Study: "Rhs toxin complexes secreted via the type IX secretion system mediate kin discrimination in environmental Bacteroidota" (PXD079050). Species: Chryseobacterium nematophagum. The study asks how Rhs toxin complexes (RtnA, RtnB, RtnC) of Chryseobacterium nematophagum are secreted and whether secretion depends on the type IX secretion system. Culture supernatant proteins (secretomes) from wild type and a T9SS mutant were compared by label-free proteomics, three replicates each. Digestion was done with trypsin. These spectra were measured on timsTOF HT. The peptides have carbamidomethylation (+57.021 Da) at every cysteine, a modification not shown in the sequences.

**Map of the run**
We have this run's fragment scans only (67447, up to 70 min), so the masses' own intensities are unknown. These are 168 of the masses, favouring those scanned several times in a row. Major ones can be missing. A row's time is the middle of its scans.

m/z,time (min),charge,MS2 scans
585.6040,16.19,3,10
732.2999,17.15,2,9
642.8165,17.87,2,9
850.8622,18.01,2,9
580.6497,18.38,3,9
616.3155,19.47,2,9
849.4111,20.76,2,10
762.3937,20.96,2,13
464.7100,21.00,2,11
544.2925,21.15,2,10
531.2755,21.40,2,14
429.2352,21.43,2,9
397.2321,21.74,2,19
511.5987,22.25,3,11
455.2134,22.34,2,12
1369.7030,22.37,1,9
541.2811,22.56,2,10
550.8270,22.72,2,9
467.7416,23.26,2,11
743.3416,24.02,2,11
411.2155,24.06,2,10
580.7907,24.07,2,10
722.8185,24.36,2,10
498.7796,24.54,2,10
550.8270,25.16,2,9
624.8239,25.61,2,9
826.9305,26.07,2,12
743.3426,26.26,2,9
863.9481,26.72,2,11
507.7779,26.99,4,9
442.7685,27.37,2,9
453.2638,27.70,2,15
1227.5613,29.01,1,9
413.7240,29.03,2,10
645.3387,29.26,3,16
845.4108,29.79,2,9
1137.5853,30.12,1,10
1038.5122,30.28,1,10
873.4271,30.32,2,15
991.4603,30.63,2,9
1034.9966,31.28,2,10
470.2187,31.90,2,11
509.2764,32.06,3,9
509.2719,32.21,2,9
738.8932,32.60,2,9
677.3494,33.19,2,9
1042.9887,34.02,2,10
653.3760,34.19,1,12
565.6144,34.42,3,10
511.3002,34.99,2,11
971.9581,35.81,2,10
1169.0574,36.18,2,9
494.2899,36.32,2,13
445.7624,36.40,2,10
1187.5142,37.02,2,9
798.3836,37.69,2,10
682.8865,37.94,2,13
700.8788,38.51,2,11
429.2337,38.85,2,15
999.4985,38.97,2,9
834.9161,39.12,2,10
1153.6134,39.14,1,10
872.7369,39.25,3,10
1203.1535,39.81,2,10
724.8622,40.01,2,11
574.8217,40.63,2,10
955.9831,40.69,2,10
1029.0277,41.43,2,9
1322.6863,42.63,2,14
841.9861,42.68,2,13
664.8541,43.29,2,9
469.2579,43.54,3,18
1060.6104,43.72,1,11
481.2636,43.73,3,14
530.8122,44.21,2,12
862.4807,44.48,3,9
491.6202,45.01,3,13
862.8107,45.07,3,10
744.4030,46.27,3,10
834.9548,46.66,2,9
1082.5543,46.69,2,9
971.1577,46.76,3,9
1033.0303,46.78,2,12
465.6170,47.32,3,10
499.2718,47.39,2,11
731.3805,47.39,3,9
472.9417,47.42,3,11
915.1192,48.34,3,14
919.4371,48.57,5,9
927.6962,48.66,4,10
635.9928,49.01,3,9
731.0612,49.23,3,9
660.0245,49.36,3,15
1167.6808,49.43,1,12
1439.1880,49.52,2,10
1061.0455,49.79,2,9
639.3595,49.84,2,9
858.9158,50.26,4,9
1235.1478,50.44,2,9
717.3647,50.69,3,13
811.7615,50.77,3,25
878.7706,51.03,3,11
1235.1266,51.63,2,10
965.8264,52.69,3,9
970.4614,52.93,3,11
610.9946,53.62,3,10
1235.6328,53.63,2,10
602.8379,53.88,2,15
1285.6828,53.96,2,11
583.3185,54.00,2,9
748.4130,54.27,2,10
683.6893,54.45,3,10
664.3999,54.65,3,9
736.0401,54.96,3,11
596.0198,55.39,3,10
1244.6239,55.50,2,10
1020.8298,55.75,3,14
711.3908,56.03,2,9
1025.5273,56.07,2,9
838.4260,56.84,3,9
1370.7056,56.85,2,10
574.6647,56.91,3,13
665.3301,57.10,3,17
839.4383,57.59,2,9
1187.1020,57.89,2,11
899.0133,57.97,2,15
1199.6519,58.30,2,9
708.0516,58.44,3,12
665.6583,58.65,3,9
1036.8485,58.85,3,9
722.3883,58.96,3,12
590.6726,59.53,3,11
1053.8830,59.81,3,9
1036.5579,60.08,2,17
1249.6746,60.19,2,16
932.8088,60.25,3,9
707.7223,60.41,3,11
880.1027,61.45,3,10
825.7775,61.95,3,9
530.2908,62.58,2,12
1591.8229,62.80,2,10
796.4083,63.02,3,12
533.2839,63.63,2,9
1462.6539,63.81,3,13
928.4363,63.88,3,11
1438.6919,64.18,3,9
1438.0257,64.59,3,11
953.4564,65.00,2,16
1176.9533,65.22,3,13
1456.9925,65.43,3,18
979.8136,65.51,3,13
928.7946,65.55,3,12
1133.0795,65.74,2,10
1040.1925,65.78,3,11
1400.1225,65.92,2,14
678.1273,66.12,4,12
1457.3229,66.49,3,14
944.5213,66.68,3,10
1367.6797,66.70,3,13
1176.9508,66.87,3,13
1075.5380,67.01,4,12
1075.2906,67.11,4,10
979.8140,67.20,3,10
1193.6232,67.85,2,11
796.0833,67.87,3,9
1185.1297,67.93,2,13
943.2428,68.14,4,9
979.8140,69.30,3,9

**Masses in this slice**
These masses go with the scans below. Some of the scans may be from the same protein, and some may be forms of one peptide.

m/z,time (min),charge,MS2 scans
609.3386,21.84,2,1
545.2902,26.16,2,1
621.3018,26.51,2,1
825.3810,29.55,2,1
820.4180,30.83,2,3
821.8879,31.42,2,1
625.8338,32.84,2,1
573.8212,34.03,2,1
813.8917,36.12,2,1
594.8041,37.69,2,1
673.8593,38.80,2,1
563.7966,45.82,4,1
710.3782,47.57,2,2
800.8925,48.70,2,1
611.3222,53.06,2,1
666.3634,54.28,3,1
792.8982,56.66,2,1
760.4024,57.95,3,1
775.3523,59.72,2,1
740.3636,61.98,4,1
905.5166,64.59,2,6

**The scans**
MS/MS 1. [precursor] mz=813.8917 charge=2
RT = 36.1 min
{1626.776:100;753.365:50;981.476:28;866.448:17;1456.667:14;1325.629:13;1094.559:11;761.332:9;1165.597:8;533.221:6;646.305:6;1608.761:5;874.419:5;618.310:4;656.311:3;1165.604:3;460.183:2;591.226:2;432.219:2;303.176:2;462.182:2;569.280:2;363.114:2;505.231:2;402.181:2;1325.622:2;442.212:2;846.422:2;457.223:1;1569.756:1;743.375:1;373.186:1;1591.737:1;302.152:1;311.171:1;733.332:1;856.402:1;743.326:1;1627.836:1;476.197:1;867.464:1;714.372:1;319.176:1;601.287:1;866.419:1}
Top hit: GLMCAIDLPSHEQR - 0.99
Peak identities: 302.152 = b3 | 303.176 = y2 | 363.114 = int MCA | 432.219 = y3 | 460.183 = int CAID | 462.182 = b4 | 476.197 = int LMCA | 533.221 = b5 | 569.280 = y4 | 618.310 = a6 | 646.305 = b6 | 656.311 = y5 | 733.332 = a7 | 743.326 = b7-H2O | 753.365 = y6 | 761.332 = b7 | 846.422 = a8 | 856.402 = b8-H2O | 866.448 = y7 | 874.419 = b8 | 981.476 = y8 | 1094.559 = y9 | 1165.597 = y10 | 1325.629 = y11 | 1456.667 = y12 | 1569.756 = y13 | 1626.776 = prec

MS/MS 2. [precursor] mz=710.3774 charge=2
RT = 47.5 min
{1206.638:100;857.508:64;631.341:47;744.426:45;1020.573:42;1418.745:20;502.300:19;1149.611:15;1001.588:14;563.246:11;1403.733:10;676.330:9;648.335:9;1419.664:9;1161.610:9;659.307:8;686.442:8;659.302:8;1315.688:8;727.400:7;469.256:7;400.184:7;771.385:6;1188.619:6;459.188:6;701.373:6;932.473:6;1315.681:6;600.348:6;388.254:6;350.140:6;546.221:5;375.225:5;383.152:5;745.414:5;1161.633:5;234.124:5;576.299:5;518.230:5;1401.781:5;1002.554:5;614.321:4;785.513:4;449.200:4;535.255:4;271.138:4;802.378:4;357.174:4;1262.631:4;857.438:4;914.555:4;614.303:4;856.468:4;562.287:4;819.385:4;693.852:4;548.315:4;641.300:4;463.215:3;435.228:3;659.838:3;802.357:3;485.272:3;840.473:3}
Top hit: NVGEYLLENLQK - 0.99
Peak identities: 271.138 = b3 | 383.152 = b4-NH3 | 388.254 = y3 | 400.184 = b4 | 449.200 = int VGEY | 485.272 = y4-NH3 | 502.300 = y4 | 535.255 = a5 | 546.221 = b5-NH3 | 563.246 = b5 | 614.321 = y5-NH3 | 631.341 = y5 | 648.335 = a6 | 659.302 = b6-NH3 | 676.330 = b6 | 701.373 = prec-H2O²⁺ | 727.400 = y6-NH3 | 744.426 = y6 | 857.508 = y7 | 1002.554 = y8-H2O | 1020.573 = y8 | 1149.611 = y9 | 1188.619 = y10-H2O | 1206.638 = y10

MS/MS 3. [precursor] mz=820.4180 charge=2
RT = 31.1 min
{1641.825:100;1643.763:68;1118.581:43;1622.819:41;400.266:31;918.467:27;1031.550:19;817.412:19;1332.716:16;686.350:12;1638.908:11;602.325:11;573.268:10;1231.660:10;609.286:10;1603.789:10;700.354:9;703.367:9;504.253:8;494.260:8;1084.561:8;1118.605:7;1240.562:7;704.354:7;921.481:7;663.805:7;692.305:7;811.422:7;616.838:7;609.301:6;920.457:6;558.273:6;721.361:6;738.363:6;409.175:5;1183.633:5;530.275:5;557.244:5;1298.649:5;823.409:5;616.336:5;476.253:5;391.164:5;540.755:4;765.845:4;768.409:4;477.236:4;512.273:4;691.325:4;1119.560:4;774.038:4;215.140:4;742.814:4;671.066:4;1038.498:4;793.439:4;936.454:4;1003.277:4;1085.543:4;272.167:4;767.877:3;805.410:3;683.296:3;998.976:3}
Top hit: SGYTLSLTNTSDPRK - 0.99
Peak identities: 391.164 = b4-H2O | 400.266 = y3 | 409.175 = b4 | 504.253 = b5-H2O | 602.325 = y5 | 609.286 = b6 | 616.336 = y11²⁺ | 616.838 = y11²⁺+i | 686.350 = y6-NH3 | 703.367 = y6 | 704.354 = b7-H2O | 738.363 = b14-H2O²⁺ | 805.410 = b8-H2O | 811.422 = prec-H2O²⁺ | 817.412 = y7 | 823.409 = b8 | 918.467 = y8 | 1031.550 = y9 | 1038.498 = b10 | 1118.581 = y10 | 1231.660 = y11 | 1240.562 = b12 | 1332.716 = y12

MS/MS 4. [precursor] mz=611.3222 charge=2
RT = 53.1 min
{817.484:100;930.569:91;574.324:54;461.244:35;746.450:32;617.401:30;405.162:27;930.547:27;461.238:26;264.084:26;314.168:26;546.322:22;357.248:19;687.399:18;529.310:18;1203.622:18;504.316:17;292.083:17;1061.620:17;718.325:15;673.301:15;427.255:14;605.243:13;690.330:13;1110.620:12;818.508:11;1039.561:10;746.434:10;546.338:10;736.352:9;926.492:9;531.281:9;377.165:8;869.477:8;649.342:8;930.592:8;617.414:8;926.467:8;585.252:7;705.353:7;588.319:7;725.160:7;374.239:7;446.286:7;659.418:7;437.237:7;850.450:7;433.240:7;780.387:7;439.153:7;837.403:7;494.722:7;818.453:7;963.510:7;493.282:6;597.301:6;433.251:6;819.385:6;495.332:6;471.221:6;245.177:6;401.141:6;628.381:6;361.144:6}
Top hit: CMIAEIFLPK - 0.99
Peak identities: 264.084 = a2 | 292.083 = b2 | 314.168 = int IAE | 357.248 = y3 | 377.165 = a3 | 405.162 = b3 | 427.255 = int IAEI | 461.238 = int AEIF | 504.316 = y4 | 605.243 = b5 | 617.401 = y5 | 690.330 = a6 | 718.325 = b6 | 746.450 = y6 | 817.484 = y7 | 930.569 = y8 | 1061.620 = y9

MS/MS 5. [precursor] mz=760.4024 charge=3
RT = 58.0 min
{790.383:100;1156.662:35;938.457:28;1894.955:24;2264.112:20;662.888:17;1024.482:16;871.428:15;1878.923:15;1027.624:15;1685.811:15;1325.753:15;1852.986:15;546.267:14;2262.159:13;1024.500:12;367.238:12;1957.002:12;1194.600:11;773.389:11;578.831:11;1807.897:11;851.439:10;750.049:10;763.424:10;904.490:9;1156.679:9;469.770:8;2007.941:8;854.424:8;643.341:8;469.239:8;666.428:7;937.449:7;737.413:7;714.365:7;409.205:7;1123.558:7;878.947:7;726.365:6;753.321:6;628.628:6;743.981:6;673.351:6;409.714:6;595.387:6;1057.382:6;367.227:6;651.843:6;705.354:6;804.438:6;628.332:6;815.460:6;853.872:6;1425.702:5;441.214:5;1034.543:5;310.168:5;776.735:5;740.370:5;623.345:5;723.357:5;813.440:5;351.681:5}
Top hit: LVSLKPEFIEVSFPFQENR - 0.90
Peak identities: 469.239 = y7²⁺ | 546.267 = y4 | 578.831 = b10²⁺ | 662.888 = b12-H2O²⁺ | 790.383 = y6 | 937.449 = y7 | 1024.482 = y8 | 1027.624 = b9 | 1123.558 = y9 | 1156.662 = b10 | 1325.753 = b12-NH3

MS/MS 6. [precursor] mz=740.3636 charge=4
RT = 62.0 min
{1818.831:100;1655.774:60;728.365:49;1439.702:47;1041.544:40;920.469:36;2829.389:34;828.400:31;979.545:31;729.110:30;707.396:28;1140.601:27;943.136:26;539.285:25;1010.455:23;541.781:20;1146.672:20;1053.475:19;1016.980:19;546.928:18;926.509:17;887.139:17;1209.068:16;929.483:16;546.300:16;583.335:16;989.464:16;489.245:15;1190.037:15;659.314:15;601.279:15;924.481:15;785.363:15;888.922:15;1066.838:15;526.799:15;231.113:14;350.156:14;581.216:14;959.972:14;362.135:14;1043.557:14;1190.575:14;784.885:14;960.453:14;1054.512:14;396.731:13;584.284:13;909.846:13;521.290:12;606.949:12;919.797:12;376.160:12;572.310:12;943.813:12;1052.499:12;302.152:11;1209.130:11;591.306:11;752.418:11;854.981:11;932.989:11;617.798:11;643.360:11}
Top hit: MAVNKPTLADVYSEEYAHFLEVFER - 0.90
Peak identities: 302.152 = b3 | 606.949 = y14³⁺ | 784.885 = y12²⁺ | 828.400 = y13²⁺ | 926.509 = b9 | 943.136 = y24³⁺ | 1016.980 = y16²⁺ | 1041.544 = b10 | 1052.499 = y17²⁺ | 1140.601 = b11 | 1439.702 = y11 | 1655.774 = y13 | 1818.831 = y14

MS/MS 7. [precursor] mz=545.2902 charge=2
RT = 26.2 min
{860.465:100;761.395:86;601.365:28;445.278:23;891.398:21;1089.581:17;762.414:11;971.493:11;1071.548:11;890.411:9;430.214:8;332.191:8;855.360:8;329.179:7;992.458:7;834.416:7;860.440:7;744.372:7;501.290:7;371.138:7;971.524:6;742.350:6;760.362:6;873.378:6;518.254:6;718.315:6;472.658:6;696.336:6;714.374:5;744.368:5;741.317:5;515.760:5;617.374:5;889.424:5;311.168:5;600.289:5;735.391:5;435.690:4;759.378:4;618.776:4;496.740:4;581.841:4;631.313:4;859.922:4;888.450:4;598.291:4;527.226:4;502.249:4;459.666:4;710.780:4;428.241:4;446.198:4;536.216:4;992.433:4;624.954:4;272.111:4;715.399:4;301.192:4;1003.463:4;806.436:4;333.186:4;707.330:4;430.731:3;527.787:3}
Top hit: TQVCGVLANK - 0.99
Peak identities: 301.192 = y6²⁺ | 311.168 = b3-H2O | 329.179 = b3 | 332.191 = y3 | 430.214 = int CGVL | 430.731 = y8²⁺ | 445.278 = y4 | 601.365 = y6 | 744.372 = y7-NH3 | 761.395 = y7 | 860.465 = y8 | 971.493 = y9-NH3

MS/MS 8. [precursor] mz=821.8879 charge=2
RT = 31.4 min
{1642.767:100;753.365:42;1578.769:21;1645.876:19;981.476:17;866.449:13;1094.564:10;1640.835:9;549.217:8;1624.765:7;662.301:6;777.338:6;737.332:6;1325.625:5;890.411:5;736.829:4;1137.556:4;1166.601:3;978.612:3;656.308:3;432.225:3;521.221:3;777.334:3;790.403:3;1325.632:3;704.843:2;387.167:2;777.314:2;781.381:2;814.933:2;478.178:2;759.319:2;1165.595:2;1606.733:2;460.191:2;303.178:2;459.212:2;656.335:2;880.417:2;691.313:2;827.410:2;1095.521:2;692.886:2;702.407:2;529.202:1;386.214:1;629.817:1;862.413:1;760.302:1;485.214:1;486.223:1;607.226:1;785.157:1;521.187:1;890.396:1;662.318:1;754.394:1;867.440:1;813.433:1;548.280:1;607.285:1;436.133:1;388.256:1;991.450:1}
Compared with scan 1, the neutral mass is about 15.99 Da heavier. The peaks in common include that scan's y3, y5, y6, y7, y8, y9, y10 and y11. Shifted by that mass: that scan's b4 to 478.178, b5 to 549.217, b6 to 662.301, b7 to 777.334, b8 to 890.411.
Top hit: GLM[+15.9949]CAIDLPSHEQR - 0.99
Peak identities: 303.178 = y2 | 432.225 = y3 | 478.178 = b4 | 521.221 = a5 | 549.217 = b5 | 656.308 = y5 | 662.301 = b6 | 736.829 = y12²⁺ | 737.332 = y12²⁺+i | 753.365 = y6 | 759.319 = b7-H2O | 777.334 = b7 | 862.413 = a8 | 866.449 = y7 | 890.411 = b8 | 981.476 = y8 | 1094.564 = y9 | 1165.595 = y10 | 1325.625 = y11 | 1642.767 = prec

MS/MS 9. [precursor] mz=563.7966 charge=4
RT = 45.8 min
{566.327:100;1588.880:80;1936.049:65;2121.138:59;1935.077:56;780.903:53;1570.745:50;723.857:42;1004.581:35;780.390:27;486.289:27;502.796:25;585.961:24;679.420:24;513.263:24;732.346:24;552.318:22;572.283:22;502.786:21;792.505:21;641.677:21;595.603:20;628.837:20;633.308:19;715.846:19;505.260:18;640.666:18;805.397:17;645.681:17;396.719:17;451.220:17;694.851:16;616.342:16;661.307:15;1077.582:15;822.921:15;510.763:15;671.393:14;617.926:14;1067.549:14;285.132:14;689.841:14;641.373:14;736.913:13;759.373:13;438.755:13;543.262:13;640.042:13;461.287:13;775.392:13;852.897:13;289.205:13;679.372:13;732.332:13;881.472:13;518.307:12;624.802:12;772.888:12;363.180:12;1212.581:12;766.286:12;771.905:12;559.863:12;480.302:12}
Top hit: MWAFQHFTAKPDIISFGKK - 0.90
Peak identities: 461.287 = y4-H2O | 502.796 = y9²⁺ | 566.327 = y5 | 624.802 = b10²⁺ | 645.681 = y17³⁺ | 679.420 = y6 | 792.505 = y7 | 1004.581 = y9 | 1588.880 = y14 | 1935.077 = y17 | 2121.138 = y18

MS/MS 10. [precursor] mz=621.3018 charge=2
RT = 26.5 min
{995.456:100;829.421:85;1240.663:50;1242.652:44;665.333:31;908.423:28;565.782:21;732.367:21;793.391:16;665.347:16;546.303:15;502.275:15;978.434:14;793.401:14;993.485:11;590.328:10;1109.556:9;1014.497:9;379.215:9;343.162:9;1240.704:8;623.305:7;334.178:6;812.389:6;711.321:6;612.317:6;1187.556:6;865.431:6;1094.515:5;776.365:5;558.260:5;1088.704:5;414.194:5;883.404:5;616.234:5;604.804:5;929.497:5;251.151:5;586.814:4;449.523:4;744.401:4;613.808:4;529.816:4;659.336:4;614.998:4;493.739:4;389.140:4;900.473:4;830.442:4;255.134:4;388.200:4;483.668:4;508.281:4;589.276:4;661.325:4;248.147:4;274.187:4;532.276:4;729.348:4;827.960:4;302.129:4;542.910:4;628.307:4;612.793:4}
Top hit: FVSDQYVNNR - 0.99
Peak identities: 334.178 = b3 | 502.275 = y4 | 612.793 = prec-NH3²⁺ | 665.333 = y5 | 776.365 = y6-NH3 | 793.391 = y6 | 908.423 = y7 | 978.434 = y8-NH3 | 995.456 = y8 | 1094.515 = y9

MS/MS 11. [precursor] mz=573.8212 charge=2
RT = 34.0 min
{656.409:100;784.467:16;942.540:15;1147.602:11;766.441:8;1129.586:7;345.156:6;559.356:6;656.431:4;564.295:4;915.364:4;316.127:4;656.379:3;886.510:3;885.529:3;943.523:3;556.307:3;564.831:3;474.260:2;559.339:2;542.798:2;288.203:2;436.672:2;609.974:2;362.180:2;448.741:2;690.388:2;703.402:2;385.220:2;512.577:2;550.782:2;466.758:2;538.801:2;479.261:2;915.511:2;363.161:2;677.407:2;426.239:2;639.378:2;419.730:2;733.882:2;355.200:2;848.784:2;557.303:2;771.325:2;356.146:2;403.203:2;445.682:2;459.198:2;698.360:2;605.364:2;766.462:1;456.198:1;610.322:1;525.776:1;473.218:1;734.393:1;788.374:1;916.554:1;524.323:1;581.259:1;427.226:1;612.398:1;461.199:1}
Top hit: GFGTQPGTLIR - 0.99
Peak identities: 288.203 = y2 | 345.156 = b4-H2O | 473.218 = b5-H2O | 559.356 = y5 | 639.378 = y6-NH3 | 656.409 = y6 | 766.462 = y7-H2O | 784.467 = y7 | 942.540 = y9

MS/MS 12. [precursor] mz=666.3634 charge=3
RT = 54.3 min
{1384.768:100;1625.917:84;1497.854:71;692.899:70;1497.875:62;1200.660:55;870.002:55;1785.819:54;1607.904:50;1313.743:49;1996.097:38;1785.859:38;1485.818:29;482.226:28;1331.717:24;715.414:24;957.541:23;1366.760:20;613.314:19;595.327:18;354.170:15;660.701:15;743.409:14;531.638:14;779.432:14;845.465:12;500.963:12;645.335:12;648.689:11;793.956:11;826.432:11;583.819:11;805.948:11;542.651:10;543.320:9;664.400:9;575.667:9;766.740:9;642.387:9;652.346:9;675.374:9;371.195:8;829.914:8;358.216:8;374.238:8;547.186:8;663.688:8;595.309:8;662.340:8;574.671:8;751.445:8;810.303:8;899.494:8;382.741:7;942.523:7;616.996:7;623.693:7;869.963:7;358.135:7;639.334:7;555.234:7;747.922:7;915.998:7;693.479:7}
Top hit: EEIQLAIDKIENNINKI - 0.90
Peak identities: 354.170 = b3-H2O | 358.135 = int ENN | 371.195 = int EIQ | 374.238 = y3 | 482.226 = b4-H2O | 543.320 = y9²⁺ | 595.309 = b5-H2O | 613.314 = b5 | 660.701 = prec-NH3³⁺ | 692.899 = y12²⁺ | 715.414 = y6 | 779.432 = b7-H2O | 826.432 = y7-H2O | 870.002 = y15²⁺ | 957.541 = y8 | 1200.660 = y10 | 1313.743 = y11 | 1366.760 = y12-H2O | 1384.768 = y12 | 1497.854 = y13 | 1607.904 = y14-H2O | 1625.917 = y14

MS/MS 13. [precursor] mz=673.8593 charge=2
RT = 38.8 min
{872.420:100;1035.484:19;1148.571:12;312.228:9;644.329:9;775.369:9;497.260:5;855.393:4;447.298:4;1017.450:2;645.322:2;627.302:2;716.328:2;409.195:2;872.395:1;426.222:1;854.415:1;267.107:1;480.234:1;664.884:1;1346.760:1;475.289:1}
Top hit: VVLYPMFAHNR - 0.99
Peak identities: 312.228 = b3 | 409.195 = y3-NH3 | 426.222 = y3 | 447.298 = a4 | 475.289 = b4 | 480.234 = y4-NH3 | 497.260 = y4 | 627.302 = y5-NH3 | 644.329 = y5 | 775.369 = y6 | 855.393 = y7-NH3 | 872.420 = y7 | 1035.484 = y8 | 1148.571 = y9

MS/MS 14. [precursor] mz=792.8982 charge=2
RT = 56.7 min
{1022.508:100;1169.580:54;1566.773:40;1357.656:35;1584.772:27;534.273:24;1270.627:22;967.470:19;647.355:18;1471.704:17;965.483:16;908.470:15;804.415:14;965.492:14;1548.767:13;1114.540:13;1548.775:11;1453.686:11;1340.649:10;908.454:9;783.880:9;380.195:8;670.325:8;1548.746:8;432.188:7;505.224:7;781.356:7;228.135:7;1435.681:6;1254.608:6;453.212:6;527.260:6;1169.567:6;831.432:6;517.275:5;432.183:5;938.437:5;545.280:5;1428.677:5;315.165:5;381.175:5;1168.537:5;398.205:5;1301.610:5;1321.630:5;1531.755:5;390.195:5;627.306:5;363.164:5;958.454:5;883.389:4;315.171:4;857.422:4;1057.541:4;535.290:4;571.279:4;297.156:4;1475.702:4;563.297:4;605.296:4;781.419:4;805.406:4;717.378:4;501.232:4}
Top hit: INSTFGGNFIDMLR - 0.99
Peak identities: 228.135 = b2 | 297.156 = b3-H2O | 315.165 = b3 | 398.205 = b4-H2O | 534.273 = y4 | 545.280 = b5-H2O | 627.306 = y11-NH3²⁺ | 647.355 = y5 | 670.325 = y12-H2O²⁺ | 783.880 = prec-H2O²⁺ | 908.470 = y7 | 938.437 = b9 | 965.492 = y8 | 1022.508 = y9 | 1169.580 = y10 | 1270.627 = y11 | 1340.649 = y12-NH3 | 1357.656 = y12 | 1453.686 = y13-H2O | 1471.704 = y13

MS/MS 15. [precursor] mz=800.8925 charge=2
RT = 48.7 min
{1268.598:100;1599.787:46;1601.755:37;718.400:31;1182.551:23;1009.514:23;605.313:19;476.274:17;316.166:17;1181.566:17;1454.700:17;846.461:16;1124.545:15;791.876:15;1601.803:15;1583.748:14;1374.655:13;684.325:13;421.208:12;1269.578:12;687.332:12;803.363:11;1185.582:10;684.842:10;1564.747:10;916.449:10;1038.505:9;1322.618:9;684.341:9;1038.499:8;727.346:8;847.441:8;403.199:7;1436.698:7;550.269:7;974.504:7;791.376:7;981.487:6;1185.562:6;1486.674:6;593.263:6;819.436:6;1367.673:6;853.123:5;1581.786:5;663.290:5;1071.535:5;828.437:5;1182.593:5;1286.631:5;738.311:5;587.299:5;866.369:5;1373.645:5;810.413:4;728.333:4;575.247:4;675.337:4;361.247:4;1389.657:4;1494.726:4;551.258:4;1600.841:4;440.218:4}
Relative to scan 14, this peptide measures about 15.99 Da heavier. Shifted by that mass: that scan's y4 to 550.269, y8 to 981.487, y9 to 1038.505, y10 to 1185.562, y11 to 1286.631.
Top hit: INSTFGGNFIDM[+15.9949]LR - 0.99
Peak identities: 550.269 = y4 | 687.332 = y12²⁺ | 791.376 = b8 | 791.876 = prec-H2O²⁺ | 810.413 = y6 | 974.504 = y9-CH4SO | 981.487 = y8 | 1038.505 = y9 | 1185.562 = y10 | 1268.598 = y11-H2O | 1269.578 = y11-NH3 | 1286.631 = y11 | 1373.645 = y12

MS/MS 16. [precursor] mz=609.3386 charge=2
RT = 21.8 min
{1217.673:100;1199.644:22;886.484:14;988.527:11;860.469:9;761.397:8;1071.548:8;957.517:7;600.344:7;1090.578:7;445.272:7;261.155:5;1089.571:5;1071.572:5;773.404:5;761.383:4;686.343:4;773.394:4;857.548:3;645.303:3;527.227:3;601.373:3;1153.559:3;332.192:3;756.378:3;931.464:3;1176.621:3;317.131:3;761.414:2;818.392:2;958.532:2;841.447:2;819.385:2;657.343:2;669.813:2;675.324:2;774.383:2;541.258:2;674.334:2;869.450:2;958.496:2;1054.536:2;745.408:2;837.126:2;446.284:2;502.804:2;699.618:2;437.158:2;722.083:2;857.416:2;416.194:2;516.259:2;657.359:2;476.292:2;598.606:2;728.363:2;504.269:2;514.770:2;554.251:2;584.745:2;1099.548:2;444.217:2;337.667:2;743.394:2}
Against scan 7, the neutral mass is about 128.10 Da heavier. The peaks in common include scan 7's y3, y4, y6, y7 and y8.
Top hit: KTQVCGVLANK - 0.99
Peak identities: 261.155 = y2 | 332.192 = y3 | 337.667 = b6²⁺ | 416.194 = int VCGV | 445.272 = y4 | 600.344 = prec-H2O²⁺ | 601.373 = y6 | 674.334 = b6 | 756.378 = b7-NH3 | 761.397 = y7 | 773.394 = b7 | 860.469 = y8 | 869.450 = b8-NH3 | 886.484 = b8 | 957.517 = b9 | 988.527 = y9 | 1054.536 = b10-NH3 | 1071.572 = b10 | 1089.571 = y10 | 1090.578 = y10+i | 1217.673 = prec

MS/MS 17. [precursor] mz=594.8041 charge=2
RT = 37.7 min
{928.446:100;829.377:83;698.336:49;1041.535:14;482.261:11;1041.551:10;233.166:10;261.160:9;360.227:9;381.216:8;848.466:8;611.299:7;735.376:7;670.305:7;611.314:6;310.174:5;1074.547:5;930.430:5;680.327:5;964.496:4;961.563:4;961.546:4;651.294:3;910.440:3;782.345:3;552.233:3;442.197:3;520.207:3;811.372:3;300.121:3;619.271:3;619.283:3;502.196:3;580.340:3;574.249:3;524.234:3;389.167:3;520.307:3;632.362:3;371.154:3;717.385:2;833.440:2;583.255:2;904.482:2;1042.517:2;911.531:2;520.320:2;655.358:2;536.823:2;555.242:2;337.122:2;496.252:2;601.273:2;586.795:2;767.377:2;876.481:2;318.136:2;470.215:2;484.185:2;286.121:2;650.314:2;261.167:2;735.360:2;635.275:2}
Top hit: FLVMSETAYK - 0.99
Peak identities: 233.166 = a2 | 261.160 = b2 | 310.174 = y2 | 360.227 = b3 | 381.216 = y3 | 389.167 = int SETA | 482.261 = y4 | 611.299 = y5 | 680.327 = y6-H2O | 698.336 = y6 | 811.372 = y7-H2O | 829.377 = y7 | 910.440 = y8-H2O | 928.446 = y8 | 1041.535 = y9

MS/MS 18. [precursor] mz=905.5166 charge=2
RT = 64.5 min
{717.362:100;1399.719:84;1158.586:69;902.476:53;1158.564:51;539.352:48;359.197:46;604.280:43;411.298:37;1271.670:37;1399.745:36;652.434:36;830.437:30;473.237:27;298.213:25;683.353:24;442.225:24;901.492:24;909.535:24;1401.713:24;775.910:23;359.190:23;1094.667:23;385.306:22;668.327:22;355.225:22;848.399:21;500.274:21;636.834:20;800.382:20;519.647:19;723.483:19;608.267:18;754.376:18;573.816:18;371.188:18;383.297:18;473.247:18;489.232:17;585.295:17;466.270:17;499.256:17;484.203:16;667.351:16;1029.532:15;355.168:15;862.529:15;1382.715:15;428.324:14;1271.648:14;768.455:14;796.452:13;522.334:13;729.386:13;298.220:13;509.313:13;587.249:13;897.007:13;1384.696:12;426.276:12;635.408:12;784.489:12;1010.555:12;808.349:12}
Top hit: LALIQIEQAILMNPDK - 0.99
Peak identities: 298.213 = b3 | 359.190 = y3 | 411.298 = b4 | 473.237 = y4 | 522.334 = b5-NH3 | 539.352 = b5 | 587.249 = y5-NH3 | 604.280 = y5 | 635.408 = b6-NH3 | 652.434 = b6 | 717.362 = y6 | 830.437 = y7 | 897.007 = prec-NH3²⁺ | 901.492 = y8 | 909.535 = b8 | 1029.532 = y9 | 1158.586 = y10 | 1271.670 = y11 | 1382.715 = y12-NH3 | 1399.719 = y12

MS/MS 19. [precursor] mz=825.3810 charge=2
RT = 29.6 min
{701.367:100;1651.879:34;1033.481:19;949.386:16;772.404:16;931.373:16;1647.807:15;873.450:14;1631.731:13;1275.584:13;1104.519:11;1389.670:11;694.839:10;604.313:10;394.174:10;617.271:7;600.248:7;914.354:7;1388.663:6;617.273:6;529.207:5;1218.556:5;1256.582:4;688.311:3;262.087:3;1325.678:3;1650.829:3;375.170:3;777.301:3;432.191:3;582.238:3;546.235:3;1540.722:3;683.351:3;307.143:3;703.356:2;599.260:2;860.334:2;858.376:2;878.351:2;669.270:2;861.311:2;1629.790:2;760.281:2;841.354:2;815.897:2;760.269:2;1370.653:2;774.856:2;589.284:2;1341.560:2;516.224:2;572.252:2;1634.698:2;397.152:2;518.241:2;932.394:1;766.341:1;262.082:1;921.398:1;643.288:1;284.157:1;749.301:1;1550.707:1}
Top hit: TCLGNACTAPPISCK - 0.99
Peak identities: 262.087 = b2 | 307.143 = y2 | 375.170 = b3 | 394.174 = y3 | 432.191 = b4 | 518.241 = a5 | 529.207 = b5-NH3 | 546.235 = b5 | 599.260 = b6-H2O | 600.248 = b6-NH3 | 604.313 = y5 | 617.271 = b6 | 683.351 = y6-H2O | 694.839 = y13²⁺ | 701.367 = y6 | 760.281 = b7-NH3 | 766.341 = y14-NH3²⁺ | 772.404 = y7 | 774.856 = y14²⁺ | 777.301 = b7 | 860.334 = b8-H2O | 873.450 = y8 | 878.351 = b8 | 921.398 = a9 | 931.373 = b9-H2O | 949.386 = b9 | 1033.481 = y9 | 1104.519 = y10 | 1218.556 = y11 | 1256.582 = b12 | 1275.584 = y12 | 1370.653 = y13-H2O | 1388.663 = y13 | 1389.670 = y13+i

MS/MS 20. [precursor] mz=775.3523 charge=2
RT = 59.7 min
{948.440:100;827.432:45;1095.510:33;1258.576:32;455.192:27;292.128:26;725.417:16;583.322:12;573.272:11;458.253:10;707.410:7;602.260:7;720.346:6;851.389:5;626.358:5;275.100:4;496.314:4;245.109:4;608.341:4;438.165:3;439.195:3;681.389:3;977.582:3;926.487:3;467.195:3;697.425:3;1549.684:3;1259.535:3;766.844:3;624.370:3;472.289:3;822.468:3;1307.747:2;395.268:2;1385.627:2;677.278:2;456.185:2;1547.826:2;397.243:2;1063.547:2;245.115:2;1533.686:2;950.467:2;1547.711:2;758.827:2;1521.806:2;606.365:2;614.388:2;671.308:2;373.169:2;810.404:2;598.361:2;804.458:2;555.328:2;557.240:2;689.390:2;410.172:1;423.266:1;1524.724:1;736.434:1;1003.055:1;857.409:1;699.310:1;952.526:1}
Top hit: YQYFPMFDWPR - 0.99
Peak identities: 275.100 = b2-NH3 | 292.128 = b2 | 438.165 = b3-NH3 | 439.195 = int QYF | 455.192 = b3 | 458.253 = y3 | 573.272 = y4 | 602.260 = b4 | 677.278 = int PMFDW | 699.310 = b5 | 720.346 = y5 | 766.844 = prec-NH3²⁺ | 851.389 = y6 | 948.440 = y7 | 1095.510 = y8 | 1258.576 = y9 | 1549.684 = prec

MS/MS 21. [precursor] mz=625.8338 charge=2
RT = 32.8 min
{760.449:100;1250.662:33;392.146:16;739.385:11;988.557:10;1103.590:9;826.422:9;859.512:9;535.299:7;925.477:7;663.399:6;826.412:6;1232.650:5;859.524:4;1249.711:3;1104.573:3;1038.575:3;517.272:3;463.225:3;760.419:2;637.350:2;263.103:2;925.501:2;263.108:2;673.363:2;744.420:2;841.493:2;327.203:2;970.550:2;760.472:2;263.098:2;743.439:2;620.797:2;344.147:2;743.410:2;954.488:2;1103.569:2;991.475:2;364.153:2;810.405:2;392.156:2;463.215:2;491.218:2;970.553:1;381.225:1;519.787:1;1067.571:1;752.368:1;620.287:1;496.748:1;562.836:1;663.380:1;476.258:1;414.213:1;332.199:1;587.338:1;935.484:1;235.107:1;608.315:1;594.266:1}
Top hit: FDEVPKNVFR - 0.99
Peak identities: 235.107 = a2 | 263.103 = b2 | 332.199 = y5²⁺ | 344.147 = int DEV | 364.153 = a3 | 392.146 = b3 | 491.218 = b4 | 535.299 = y4 | 663.399 = y5 | 743.410 = y6-NH3 | 760.449 = y6 | 859.512 = y7 | 970.550 = y8-H2O | 988.557 = y8 | 1103.590 = y9 | 1250.662 = prec

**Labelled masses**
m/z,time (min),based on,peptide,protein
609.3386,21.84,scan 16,KTQVCGVLANK,L-lysine-epsilon aminotransferase (A0A3M7LD68)
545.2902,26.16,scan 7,TQVCGVLANK,L-lysine-epsilon aminotransferase (A0A3M7LD68)
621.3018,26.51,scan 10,FVSDQYVNNR,T9SS C-terminal target domain-containing protein (A0A3M7L7T7)
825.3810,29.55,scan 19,TCLGNACTAPPISCK,T9SS C-terminal target domain-containing protein (A0A3M7L7T7)
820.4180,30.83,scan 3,SGYTLSLTNTSDPRK,L-lysine-epsilon aminotransferase (A0A3M7LD68)
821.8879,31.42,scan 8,GLM[+15.9949]CAIDLPSHEQR,L-lysine-epsilon aminotransferase (A0A3M7LD68)
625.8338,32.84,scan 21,FDEVPKNVFR,L-lysine-epsilon aminotransferase (A0A3M7LD68)
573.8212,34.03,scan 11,GFGTQPGTLIR,T9SS C-terminal target domain-containing protein (A0A3M7L7T7)
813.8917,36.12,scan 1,GLMCAIDLPSHEQR,L-lysine-epsilon aminotransferase (A0A3M7LD68)
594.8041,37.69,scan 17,FLVMSETAYK,Amidinotransferase (A0A3M7LEJ5)
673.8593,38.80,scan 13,VVLYPMFAHNR,Amidinotransferase (A0A3M7LEJ5)
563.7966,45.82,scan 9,MWAFQHFTAKPDIISFGKK,L-lysine-epsilon aminotransferase (A0A3M7LD68)
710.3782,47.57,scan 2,NVGEYLLENLQK,L-lysine-epsilon aminotransferase (A0A3M7LD68)
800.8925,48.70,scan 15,INSTFGGNFIDM[+15.9949]LR,L-lysine-epsilon aminotransferase (A0A3M7LD68)
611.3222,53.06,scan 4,CMIAEIFLPK,Amidinotransferase (A0A3M7LEJ5)
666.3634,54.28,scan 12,EEIQLAIDKIENNINKI,L-lysine-epsilon aminotransferase (A0A3M7LD68)
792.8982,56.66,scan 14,INSTFGGNFIDMLR,L-lysine-epsilon aminotransferase (A0A3M7LD68)
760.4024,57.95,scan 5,LVSLKPEFIEVSFPFQENR,T9SS C-terminal target domain-containing protein (A0A3M7L7T7)
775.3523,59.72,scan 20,YQYFPMFDWPR,L-lysine-epsilon aminotransferase (A0A3M7LD68)
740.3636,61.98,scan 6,MAVNKPTLADVYSEEYAHFLEVFER,L-lysine-epsilon aminotransferase (A0A3M7LD68)
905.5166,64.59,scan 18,LALIQIEQAILMNPDK,L-lysine-epsilon aminotransferase (A0A3M7LD68)

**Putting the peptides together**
- Scans 1, 2, 3, 6, 7, 8, 9, 12, 14, 15, 16, 18, 20 and 21: 12 peptides of L-lysine-epsilon aminotransferase (D1632_10560, A0A3M7LD68). These scans cover residues 77-101, 159-184, 208-223, 275-303, 306-315, 320-333, 352-363, 379-392 and 425-441 of its 441 residues.
- Scans 4, 13 and 17: 3 peptides of Amidinotransferase (D1632_04125, A0A3M7LEJ5). These scans cover residues 87-97, 254-263 and 297-306 of its 307 residues.
- Scans 5, 10, 11 and 19: 4 peptides of T9SS C-terminal target domain-containing protein (D1632_11550, A0A3M7L7T7). These scans cover residues 102-120, 430-440, 447-461 and 637-646 of its 747 residues.